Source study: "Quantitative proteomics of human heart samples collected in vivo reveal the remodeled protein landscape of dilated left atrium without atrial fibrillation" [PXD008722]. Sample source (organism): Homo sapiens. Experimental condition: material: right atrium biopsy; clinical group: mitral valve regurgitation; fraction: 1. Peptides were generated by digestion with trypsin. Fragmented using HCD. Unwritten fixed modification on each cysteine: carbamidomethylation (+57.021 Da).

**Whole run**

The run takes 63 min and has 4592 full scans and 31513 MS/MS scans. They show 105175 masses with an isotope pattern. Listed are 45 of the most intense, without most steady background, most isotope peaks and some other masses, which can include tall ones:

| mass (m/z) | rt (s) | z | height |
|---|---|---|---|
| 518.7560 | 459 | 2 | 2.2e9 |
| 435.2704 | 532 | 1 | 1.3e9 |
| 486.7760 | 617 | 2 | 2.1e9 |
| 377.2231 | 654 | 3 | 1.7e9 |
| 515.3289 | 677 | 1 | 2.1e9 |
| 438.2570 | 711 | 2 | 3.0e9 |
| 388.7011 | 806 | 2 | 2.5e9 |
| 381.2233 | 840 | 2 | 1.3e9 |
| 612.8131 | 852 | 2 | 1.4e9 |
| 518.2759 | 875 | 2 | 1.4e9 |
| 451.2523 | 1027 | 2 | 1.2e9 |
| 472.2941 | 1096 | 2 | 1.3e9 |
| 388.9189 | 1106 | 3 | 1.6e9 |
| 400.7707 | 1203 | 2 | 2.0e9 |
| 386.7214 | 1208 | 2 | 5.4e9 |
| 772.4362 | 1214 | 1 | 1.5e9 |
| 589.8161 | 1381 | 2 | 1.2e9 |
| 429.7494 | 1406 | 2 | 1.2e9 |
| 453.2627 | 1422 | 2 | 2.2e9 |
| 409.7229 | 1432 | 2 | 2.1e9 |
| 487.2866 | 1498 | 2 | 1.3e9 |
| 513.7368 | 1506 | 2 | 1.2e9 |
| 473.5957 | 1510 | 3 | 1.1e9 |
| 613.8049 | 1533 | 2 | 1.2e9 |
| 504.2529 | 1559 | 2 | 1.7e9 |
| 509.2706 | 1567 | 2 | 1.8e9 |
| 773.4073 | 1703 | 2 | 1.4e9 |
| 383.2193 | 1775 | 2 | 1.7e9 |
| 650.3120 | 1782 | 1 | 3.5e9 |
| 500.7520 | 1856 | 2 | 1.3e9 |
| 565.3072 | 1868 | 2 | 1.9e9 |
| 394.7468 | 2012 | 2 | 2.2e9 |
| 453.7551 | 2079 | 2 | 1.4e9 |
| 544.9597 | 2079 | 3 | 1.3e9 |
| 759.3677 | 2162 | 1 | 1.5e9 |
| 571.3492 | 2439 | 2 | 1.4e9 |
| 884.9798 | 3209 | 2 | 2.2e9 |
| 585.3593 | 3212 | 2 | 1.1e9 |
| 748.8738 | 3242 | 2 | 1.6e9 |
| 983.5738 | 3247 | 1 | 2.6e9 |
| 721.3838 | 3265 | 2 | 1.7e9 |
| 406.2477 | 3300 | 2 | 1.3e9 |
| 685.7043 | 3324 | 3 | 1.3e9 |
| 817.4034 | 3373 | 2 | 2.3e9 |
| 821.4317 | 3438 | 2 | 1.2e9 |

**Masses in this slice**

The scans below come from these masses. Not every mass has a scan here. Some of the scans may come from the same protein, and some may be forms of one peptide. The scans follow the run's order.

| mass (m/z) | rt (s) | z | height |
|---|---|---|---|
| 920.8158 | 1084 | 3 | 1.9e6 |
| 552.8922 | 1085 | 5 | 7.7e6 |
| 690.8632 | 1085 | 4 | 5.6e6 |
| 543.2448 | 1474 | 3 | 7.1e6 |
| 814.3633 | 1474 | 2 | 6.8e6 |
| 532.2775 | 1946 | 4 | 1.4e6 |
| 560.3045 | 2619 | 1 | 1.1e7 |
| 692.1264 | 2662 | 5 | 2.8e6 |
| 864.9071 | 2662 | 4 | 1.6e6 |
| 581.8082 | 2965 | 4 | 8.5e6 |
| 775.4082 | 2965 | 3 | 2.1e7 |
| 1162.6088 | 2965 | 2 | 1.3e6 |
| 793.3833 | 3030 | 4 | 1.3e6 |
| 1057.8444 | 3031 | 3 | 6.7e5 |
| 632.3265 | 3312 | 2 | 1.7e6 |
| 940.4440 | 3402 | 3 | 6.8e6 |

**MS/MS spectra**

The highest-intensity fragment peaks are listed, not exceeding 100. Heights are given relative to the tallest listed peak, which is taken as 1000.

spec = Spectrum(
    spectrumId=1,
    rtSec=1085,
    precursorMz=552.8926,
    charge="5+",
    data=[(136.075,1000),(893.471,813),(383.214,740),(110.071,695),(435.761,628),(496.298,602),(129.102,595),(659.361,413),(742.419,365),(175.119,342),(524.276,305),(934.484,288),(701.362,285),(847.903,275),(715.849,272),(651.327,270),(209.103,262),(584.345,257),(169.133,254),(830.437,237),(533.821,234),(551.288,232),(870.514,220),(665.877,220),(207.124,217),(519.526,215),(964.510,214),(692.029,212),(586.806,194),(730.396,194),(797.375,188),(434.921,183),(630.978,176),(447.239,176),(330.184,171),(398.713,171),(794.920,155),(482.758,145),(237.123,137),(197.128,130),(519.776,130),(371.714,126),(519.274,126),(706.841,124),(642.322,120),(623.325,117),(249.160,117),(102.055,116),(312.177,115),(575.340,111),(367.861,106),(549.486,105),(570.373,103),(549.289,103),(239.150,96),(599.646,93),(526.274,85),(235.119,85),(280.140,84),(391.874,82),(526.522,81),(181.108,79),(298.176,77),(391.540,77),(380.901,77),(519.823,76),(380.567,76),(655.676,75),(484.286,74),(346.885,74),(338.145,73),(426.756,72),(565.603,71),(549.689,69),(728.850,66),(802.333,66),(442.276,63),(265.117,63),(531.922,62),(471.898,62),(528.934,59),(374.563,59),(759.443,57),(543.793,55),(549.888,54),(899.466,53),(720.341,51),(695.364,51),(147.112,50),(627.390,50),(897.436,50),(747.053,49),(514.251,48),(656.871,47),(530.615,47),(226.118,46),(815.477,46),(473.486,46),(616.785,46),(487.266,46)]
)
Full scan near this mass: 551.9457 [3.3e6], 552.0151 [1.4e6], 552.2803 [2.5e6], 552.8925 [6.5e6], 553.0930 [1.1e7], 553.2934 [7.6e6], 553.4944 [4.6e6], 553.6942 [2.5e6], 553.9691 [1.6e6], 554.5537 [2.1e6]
Assignments:
y1 175.119
y2 312.177
y3 383.214
y4 496.298
y5 659.361
y5++ 330.184
y6++ 398.713
y7 893.471
y7++ 447.239
y8 964.510
y8++ 482.758
y9++ 551.288
y9+++ 367.861
y10++ 586.806
y10+++ 391.540
y11++ 651.327
y12++ 715.849
y13++ 797.375
y13+++ 531.922
y14++ 847.903
y14+++ 565.603
y15++ 897.436
y16+++ 630.978
b4 442.276
b5 570.373
b6 627.390
b7 742.419
b7++ 371.714
b8 870.514
b8++ 435.761
b9++ 484.286
b10++ 533.821
b11++ 584.345
b12++ 665.877
b13++ 730.396
b13+++ 487.266
b14++ 794.920
b15++ 830.437
b16+++ 599.646
b17++ 934.484
b17+++ 623.325
b18+++ 655.676
b19+++ 701.362
y11-H2O++ 642.322
y12-H2O++ 706.841
b2-NH3 239.150
b8-H2O++ 426.756
b11-H2O++ 575.340
b12-H2O++ 656.871
prec-H2O^5 549.289
prec-NH3^5 549.486
int PV-CO 169.133
int AH-CO 181.108
int PV 197.128
int PH-CO 207.124
int AH 209.103
int PH 235.119
int TY-CO 237.123
int TY 265.117
int AHA 280.140
int PVT 298.176
int EAH 338.145
Imm-E 102.055
Imm-H 110.071
Imm-Y 136.075
y10+++ iso1 391.874
prec-NH3^5 iso1 549.689
prec-NH3^5 iso2 549.888
Matches:
- VRVSKGDKPVTYEEAHAPHYIAHR (secure, 99%)
Protein: Small ribosomal subunit protein uS3m (MRPS24, Q96EL2)

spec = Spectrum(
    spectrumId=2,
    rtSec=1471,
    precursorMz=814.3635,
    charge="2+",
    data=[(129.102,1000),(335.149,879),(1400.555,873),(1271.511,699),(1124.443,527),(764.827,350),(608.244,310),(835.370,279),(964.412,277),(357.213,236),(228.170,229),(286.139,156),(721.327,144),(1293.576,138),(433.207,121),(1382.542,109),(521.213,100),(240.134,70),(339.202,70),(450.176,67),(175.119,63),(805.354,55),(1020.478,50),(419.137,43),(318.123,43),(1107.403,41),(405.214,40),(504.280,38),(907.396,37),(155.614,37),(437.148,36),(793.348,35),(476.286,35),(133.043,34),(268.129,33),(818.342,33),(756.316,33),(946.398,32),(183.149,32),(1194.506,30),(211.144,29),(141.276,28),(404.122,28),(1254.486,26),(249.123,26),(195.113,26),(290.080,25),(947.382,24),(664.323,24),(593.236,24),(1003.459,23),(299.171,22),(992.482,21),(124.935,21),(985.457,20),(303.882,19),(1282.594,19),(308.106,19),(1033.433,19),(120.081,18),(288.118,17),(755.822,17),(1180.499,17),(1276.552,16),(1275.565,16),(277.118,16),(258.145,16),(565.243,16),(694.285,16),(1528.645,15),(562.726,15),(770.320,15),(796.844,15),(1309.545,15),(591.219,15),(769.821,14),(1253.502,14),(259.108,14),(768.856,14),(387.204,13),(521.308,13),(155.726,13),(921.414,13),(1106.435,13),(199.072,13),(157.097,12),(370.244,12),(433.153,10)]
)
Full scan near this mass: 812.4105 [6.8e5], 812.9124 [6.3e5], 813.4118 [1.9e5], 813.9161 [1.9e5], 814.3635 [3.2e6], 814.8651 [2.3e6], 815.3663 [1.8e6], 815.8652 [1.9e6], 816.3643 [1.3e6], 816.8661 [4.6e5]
Assignments:
y1 175.119
y2 335.149
y3 450.176
y4 521.213
y5 608.244
y6 721.327
y7 835.370
y8 964.412
y9 1124.443
y9++ 562.726
y10 1271.511
y11 1400.555
y12 1528.645
y12++ 764.827
b2 228.170
b3 357.213
b4 504.280
b6 793.348
b7 907.396
b8 1020.478
b11 1293.576
y2-NH3 318.123
y3-NH3 433.153
y5-NH3 591.219
y7-NH3 818.342
y8-H2O 946.398
y8-NH3 947.382
y9-H2O 1106.435
y10-H2O 1253.502
y10-NH3 1254.486
y11-H2O 1382.542
y12-H2O++ 755.822
y12-NH3++ 756.316
b2-NH3 211.144
b3-H2O 339.202
b8-NH3 1003.459
b11-H2O 1275.565
b11-NH3 1276.552
a4 476.286
a8 992.482
prec-H2O++ 805.354
int KE-H2O 240.134
int EF-CO 249.123
int KE 258.145
int EF-H2O 259.108
int EF 277.118
int CE 290.080
int FC 308.106
int KEF-H2O 387.204
int CEN 404.122
int KEF 405.214
int EFC-H2O 419.137
int EFC 437.148
int KEFC 565.243
Imm-F 120.081
Imm-C(cam) 133.043
Matches:
- VKEFCENLSADCR (secure, 99%)
Protein: Serine/threonine-protein phosphatase 2A 65 kDa regulatory subunit A alpha isoform (PPP2R1A, P30153)

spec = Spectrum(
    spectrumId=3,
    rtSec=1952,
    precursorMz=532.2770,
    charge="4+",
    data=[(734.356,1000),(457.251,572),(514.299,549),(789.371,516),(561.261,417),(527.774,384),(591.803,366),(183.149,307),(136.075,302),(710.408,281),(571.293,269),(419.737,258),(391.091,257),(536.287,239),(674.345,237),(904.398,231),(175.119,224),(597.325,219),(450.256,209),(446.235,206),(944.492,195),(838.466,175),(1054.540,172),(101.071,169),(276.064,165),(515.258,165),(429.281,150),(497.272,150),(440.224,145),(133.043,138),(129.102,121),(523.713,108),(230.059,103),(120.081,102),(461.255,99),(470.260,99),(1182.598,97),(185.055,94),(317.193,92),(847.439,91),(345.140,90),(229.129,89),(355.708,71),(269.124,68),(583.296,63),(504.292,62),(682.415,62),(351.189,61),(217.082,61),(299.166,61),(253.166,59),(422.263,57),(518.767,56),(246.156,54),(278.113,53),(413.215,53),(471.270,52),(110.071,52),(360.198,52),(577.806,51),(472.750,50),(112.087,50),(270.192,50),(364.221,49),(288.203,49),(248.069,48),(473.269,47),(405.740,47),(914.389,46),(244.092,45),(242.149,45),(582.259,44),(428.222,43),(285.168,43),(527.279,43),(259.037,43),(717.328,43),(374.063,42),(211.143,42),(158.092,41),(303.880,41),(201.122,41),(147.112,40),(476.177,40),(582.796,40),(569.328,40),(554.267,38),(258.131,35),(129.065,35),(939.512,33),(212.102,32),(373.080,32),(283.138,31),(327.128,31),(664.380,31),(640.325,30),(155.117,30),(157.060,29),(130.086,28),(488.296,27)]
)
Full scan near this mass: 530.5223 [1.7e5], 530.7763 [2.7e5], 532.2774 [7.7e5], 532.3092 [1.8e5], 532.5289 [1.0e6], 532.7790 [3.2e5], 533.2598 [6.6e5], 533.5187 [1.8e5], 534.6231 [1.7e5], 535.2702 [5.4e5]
Assignments: -
Matches: no reliable match

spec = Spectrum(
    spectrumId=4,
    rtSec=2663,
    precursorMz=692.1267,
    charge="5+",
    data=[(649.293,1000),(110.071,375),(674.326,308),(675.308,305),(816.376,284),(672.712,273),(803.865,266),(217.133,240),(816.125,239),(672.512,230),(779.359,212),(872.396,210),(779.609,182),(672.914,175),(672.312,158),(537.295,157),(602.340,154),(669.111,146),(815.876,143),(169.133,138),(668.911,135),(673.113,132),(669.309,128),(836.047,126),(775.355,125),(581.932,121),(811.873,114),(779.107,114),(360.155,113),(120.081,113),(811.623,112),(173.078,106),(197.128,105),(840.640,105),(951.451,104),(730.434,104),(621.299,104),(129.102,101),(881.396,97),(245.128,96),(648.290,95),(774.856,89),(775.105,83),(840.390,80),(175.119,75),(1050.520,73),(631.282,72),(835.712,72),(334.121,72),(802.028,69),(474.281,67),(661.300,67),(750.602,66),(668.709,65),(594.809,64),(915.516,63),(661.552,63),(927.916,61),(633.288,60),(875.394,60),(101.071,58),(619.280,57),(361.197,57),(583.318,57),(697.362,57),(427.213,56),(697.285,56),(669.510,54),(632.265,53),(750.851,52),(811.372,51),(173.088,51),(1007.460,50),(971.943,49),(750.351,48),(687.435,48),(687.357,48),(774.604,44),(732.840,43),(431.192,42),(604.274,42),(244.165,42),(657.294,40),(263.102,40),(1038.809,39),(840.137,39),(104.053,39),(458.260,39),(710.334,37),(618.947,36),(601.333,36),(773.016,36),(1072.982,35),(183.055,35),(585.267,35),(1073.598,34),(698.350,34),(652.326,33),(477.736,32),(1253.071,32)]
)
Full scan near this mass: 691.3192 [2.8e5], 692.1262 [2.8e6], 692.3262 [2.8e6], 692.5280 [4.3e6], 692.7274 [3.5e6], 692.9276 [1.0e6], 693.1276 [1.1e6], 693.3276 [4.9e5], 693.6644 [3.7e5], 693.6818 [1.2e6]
Assignments:
y1 175.119
y2 361.197
y3 474.281
y4 602.340
y5 730.434
y7 915.516
y7++ 458.260
y9++ 537.295
y10++ 594.809
y11++ 652.326
y13++ 775.355
y14++ 803.865
y15++ 872.396
y15+++ 581.932
y17++ 971.943
y18++ 1007.460
y19++ 1072.982
y21+++ 773.016
y22+++ 802.028
y23++ 1253.071
y23+++ 835.712
y24+++ 881.396
y31^5 672.312
b2 197.128
y16-NH3++ 927.916
a2 169.133
int PFD 360.155
int PFDA 431.192
Imm-Q 101.071
Imm-M 104.053
Imm-H 110.071
Imm-F 120.081
y31^5 iso1 672.512
y31^5 iso2 672.712
y31^5 iso3 672.914
y23+++ iso1 836.047
Matches:
- VPFDAATLHTSTAMAAQHGMDDDGTGQKQIWR (secure, 99%)
Protein: Gelsolin (GSN, P06396)

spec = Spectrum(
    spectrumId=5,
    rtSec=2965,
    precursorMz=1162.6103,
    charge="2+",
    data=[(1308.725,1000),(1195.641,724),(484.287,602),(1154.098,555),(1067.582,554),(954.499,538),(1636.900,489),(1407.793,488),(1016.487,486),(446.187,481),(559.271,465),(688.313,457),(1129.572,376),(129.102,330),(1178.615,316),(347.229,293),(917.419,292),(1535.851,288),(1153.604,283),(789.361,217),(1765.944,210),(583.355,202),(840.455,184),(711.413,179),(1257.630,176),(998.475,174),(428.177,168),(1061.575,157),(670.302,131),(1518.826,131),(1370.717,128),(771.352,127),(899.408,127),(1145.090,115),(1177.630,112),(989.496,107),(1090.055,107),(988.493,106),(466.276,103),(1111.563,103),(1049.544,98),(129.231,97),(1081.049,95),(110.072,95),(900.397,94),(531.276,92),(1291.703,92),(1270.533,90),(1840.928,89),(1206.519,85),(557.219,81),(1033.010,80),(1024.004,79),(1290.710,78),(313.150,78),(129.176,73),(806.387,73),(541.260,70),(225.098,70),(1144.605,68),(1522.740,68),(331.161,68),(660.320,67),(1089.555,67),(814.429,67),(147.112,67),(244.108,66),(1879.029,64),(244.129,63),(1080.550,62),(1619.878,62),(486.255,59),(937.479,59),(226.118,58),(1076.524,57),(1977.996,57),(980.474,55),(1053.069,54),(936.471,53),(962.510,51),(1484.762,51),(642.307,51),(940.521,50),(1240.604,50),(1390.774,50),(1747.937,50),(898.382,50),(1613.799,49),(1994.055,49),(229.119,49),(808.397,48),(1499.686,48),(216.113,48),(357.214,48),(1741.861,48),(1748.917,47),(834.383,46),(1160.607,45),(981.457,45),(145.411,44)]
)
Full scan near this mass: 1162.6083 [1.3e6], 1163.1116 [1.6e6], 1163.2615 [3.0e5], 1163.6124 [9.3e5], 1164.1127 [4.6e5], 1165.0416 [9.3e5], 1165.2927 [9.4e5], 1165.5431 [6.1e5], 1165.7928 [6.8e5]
Assignments:
y1 147.112
y3 347.229
y4 484.287
y5 583.355
y6 711.413
y7 840.455
y8 954.499
y9 1067.582
y10 1195.641
y11 1308.725
y12 1407.793
y13 1535.851
y14 1636.900
y15 1765.944
y16 1879.029
y17 1994.055
y18++ 1061.575
b3 331.161
b4 446.187
b5 559.271
b6 688.313
b7 789.361
b8 917.419
b9 1016.487
b10 1129.572
b11 1257.630
b12 1370.717
b13 1484.762
b14 1613.799
b15 1741.861
b16 1840.928
b17 1977.996
b17++ 989.496
b18++ 1033.010
b19++ 1089.555
y1-H2O 129.102
y4-H2O 466.276
y8-NH3 937.479
y10-H2O 1177.630
y10-NH3 1178.615
y11-H2O 1290.710
y11-NH3 1291.703
y12-NH3 1390.774
y13-NH3 1518.826
y14-NH3 1619.878
y15-H2O 1747.937
y15-NH3 1748.917
y18-NH3++ 1053.069
b3-H2O 313.150
b4-H2O 428.177
b5-H2O 541.260
b6-H2O 670.302
b7-H2O 771.352
b8-H2O 899.408
b8-NH3 900.397
b9-H2O 998.475
b10-H2O 1111.563
b11-NH3 1240.604
b18-H2O++ 1024.004
b19-H2O++ 1080.550
b19-NH3++ 1081.049
a5 531.276
a6 660.320
a9 988.493
prec-H2O++ 1153.604
prec-NH3++ 1154.098
int HS 225.098
int DL 229.119
int DK 244.129
int KDL 357.214
int KDLE 486.255
Imm-H 110.072
b19++ iso1 1090.055
Matches:
- SDKDLETQVIQLNEQVHSLK (secure, 99%)
Protein: Microtubule-associated protein RP/EB family member 2 (MAPRE2, Q15555)

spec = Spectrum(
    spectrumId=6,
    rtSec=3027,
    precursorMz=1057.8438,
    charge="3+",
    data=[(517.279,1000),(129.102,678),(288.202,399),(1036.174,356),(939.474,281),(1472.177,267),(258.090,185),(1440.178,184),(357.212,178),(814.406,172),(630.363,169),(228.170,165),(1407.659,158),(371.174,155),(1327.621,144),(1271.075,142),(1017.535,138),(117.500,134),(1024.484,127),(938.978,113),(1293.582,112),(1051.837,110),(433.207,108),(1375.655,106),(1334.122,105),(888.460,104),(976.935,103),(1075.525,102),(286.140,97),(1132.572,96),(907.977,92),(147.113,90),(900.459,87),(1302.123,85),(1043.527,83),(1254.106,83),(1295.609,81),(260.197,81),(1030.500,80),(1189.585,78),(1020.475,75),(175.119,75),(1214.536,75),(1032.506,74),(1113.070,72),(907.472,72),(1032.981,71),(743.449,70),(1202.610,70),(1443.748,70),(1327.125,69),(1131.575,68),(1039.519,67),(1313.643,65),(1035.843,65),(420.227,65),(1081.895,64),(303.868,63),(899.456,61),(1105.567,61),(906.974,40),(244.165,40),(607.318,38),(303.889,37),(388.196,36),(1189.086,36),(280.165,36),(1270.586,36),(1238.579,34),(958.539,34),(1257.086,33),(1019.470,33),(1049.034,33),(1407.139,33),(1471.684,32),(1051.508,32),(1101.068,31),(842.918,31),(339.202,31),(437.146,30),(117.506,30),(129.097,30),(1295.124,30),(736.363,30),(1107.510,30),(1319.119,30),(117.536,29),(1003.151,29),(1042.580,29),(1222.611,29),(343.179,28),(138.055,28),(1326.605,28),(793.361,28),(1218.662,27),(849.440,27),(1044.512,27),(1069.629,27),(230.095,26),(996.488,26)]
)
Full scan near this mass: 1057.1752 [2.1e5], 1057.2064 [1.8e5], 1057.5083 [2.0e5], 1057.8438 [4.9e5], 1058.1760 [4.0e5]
Assignments:
y1 147.113
y2 260.197
y3 420.227
y4 517.279
y5 630.363
y6 743.449
y8 958.539
y9 1105.567
y10 1218.662
y15++ 939.474
y17++ 1032.506
y19++ 1132.572
y20++ 1189.585
y21++ 1254.106
y22++ 1334.122
y23++ 1407.659
y24++ 1472.177
b2 228.170
b3 357.212
b6 793.361
b8 1020.475
b9 1107.510
b11 1293.582
b16++ 976.935
b20++ 1214.536
b21++ 1271.075
b22++ 1327.621
y1-H2O 129.102
y15-CH4SO++ 907.472
y22-CH4SO++ 1302.123
y23-CH4SO++ 1375.655
y24-CH4SO++ 1440.178
b3-H2O 339.202
b17-H2O++ 1024.484
b22-NH3++ 1319.119
prec-CH4SO+++ 1036.174
prec-H2O+++ 1051.508
prec-NH3+++ 1051.837
int PC-CO 230.095
int PC 258.090
int LPC 371.174
y15-CH4SO++ iso1 907.977
Matches:
- VKEFCENLSADCREN[Deamidated]VIM[Oxidation]SQILPCIK via the M+1 peak (favoured, 65%)
- VKEFCENLSADCRENVIM[Oxidation]SQILPCIK via the M+2 peak (outside chance, 25%)
Protein: Serine/threonine-protein phosphatase 2A 65 kDa regulatory subunit A alpha isoform (PPP2R1A, P30153)

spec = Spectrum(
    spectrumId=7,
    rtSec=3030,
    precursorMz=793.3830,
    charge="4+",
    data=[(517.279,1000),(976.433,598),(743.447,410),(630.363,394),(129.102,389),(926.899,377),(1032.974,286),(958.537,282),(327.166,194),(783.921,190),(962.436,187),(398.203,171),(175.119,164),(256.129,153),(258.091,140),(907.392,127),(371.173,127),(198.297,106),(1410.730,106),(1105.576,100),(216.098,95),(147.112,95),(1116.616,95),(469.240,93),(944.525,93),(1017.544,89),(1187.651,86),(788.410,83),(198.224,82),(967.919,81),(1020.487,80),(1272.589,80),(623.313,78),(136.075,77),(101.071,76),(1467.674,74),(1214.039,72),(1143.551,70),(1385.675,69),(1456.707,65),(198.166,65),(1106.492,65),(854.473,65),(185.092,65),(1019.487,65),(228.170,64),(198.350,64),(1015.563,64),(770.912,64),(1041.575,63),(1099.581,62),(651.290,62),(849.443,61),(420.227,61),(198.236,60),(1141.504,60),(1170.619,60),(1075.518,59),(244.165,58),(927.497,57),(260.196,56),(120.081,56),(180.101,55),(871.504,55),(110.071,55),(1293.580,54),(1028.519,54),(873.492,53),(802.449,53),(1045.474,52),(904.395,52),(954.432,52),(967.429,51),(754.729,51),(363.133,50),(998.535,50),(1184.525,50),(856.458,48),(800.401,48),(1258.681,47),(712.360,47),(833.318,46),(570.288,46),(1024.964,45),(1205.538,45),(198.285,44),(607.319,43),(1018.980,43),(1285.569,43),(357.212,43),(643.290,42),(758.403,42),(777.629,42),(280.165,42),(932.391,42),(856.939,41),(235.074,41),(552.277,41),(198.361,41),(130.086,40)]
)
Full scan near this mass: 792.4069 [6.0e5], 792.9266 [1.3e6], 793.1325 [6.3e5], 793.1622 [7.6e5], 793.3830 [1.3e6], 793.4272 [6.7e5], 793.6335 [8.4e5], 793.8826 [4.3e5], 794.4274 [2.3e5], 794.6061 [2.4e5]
Assignments:
y1 147.112
y2 260.196
y3 420.227
y4 517.279
y5 630.363
y6 743.447
y7 871.504
y8 958.537
y9 1105.576
y18++ 1075.518
b2 228.170
b3 357.212
b7 907.392
b8 1020.487
b11 1293.580
b15++ 926.899
b16++ 976.433
b16+++ 651.290
b17++ 1032.974
b18++ 1106.492
b20++ 1214.039
y1-H2O 129.102
y1-NH3 130.086
y7-NH3 854.473
y9-CH4SO 1041.575
b16-H2O++ 967.429
b16-NH3++ 967.919
b19-NH3++ 1141.504
int SQ 216.098
int M[Oxidation]S 235.074
int PC 258.091
int M[Oxidation]SQ 363.133
int LPC 371.173
Imm-Q 101.071
Imm-F 120.081
Matches:
- VKEFCENLSADCRENVIM[Oxidation]SQILPCIK via the M+1 peak (secure, 99%)
Protein: Serine/threonine-protein phosphatase 2A 65 kDa regulatory subunit A alpha isoform (PPP2R1A, P30153)

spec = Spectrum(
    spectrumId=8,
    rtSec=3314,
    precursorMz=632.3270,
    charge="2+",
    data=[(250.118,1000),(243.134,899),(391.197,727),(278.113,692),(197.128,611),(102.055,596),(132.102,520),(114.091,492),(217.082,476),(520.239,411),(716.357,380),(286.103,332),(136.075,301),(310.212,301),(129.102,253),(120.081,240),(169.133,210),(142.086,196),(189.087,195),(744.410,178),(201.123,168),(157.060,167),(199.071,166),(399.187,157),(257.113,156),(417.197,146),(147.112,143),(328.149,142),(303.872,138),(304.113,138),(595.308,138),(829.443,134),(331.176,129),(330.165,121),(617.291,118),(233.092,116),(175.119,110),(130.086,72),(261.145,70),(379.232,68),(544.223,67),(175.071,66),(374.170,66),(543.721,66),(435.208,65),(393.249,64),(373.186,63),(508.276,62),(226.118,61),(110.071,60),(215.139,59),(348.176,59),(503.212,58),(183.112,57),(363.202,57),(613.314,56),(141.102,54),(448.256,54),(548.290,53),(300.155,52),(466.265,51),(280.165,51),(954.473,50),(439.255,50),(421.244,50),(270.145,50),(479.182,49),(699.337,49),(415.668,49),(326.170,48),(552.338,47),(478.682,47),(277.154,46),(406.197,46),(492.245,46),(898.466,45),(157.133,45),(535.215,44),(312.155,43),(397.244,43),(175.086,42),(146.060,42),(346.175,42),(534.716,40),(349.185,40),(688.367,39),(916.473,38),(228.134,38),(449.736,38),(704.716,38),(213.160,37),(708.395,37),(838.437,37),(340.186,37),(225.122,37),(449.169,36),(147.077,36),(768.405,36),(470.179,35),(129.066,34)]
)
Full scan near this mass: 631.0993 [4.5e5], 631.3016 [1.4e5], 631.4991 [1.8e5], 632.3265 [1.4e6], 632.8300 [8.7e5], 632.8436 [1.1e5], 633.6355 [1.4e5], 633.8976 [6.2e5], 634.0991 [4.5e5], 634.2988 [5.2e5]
Assignments:
y1 132.102
y2 261.145
y3 348.176
y4 435.208
y5 548.290
y7 744.410
b2 278.113
b3 391.197
b4 520.239
b5 617.291
b6 716.357
b7 829.443
b8 916.473
y1-H2O 114.091
y2-H2O 243.134
y3-H2O 330.165
y4-H2O 417.197
b3-H2O 373.186
b3-NH3 374.170
b4-NH3 503.212
b6-NH3 699.337
b8-H2O 898.466
a2 250.118
a3 363.202
a4 492.245
a6 688.367
int SS-CO 147.077
int SS-H2O 157.060
int PV-CO 169.133
int SS 175.071
int LS-H2O 183.112
int SE-CO 189.087
int PV 197.128
int SE-H2O 199.071
int LS 201.123
int VL 213.160
int SE 217.082
int YL 277.154
int SSE-H2O 286.103
int SSE 304.113
int PVL 310.212
int EPV 326.170
int LEP 340.186
int PVLS 397.244
int YLE 406.197
int LEPV 439.255
int PVLSSE 613.314
Imm-E 102.055
Imm-Y 136.075
Matches:
- NYLEPVLSSEL (secure, 99%)
Protein: Isoform 3 of Sarcoplasmic/endoplasmic reticulum calcium ATPase 2 (ATP2A2, P16615-3)

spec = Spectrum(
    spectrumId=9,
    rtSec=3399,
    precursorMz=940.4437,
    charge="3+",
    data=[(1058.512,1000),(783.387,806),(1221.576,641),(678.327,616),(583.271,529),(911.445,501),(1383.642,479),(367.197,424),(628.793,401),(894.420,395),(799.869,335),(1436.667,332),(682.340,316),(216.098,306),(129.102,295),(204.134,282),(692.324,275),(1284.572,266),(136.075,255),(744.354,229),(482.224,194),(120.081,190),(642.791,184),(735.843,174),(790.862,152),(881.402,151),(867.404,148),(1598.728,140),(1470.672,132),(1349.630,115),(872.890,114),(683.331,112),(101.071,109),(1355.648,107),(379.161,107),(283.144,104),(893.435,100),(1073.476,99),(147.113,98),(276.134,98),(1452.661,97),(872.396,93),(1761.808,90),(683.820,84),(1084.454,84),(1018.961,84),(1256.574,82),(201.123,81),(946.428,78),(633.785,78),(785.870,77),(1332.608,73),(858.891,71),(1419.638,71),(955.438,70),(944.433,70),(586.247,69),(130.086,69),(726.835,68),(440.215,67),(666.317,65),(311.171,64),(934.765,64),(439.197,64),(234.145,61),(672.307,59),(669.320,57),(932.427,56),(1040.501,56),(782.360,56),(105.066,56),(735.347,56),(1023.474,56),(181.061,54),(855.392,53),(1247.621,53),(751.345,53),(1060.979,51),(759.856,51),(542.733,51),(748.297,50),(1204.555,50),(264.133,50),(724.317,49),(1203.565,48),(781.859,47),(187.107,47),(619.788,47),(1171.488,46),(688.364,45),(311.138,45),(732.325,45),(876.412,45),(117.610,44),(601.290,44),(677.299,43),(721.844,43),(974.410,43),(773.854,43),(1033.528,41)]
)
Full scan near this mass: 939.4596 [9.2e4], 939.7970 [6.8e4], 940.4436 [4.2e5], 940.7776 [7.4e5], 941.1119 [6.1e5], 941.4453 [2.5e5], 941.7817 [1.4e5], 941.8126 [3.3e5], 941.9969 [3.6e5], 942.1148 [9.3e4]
Assignments: -
Matches: no peptide assigned

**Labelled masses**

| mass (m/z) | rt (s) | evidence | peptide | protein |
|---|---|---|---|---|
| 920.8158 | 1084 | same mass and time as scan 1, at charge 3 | VRVSKGDKPVTYEEAHAPHYIAHR | MRPS24 |
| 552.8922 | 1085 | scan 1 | VRVSKGDKPVTYEEAHAPHYIAHR | MRPS24 |
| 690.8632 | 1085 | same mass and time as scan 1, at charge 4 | VRVSKGDKPVTYEEAHAPHYIAHR | MRPS24 |
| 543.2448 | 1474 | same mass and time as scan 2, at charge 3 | VKEFCENLSADCR | PPP2R1A |
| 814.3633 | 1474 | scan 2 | VKEFCENLSADCR | PPP2R1A |
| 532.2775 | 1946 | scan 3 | unknown | - |
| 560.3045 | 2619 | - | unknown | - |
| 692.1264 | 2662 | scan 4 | VPFDAATLHTSTAMAAQHGMDDDGTGQKQIWR | GSN |
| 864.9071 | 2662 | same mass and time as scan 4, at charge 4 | VPFDAATLHTSTAMAAQHGMDDDGTGQKQIWR | GSN |
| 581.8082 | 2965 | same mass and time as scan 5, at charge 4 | SDKDLETQVIQLNEQVHSLK | MAPRE2 |
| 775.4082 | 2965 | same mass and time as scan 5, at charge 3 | SDKDLETQVIQLNEQVHSLK | MAPRE2 |
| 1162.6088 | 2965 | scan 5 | SDKDLETQVIQLNEQVHSLK | MAPRE2 |
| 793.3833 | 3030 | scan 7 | VKEFCENLSADCRENVIM[Oxidation]SQILPCIK via the M+1 peak | PPP2R1A |
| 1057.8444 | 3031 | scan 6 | VKEFCENLSADCREN[Deamidated]VIM[Oxidation]SQILPCIK via the M+1 peak (uncertain) | PPP2R1A |
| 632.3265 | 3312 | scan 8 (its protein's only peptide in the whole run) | NYLEPVLSSEL | ATP2A2 (rests on one peptide) |
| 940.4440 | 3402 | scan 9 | unknown | - |

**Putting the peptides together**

- Scans 2, 6 and 7: 2 peptides of Serine/threonine-protein phosphatase 2A 65 kDa regulatory subunit A alpha isoform (PPP2R1A, P30153). These scans cover residues 306-331 of its 589 residues.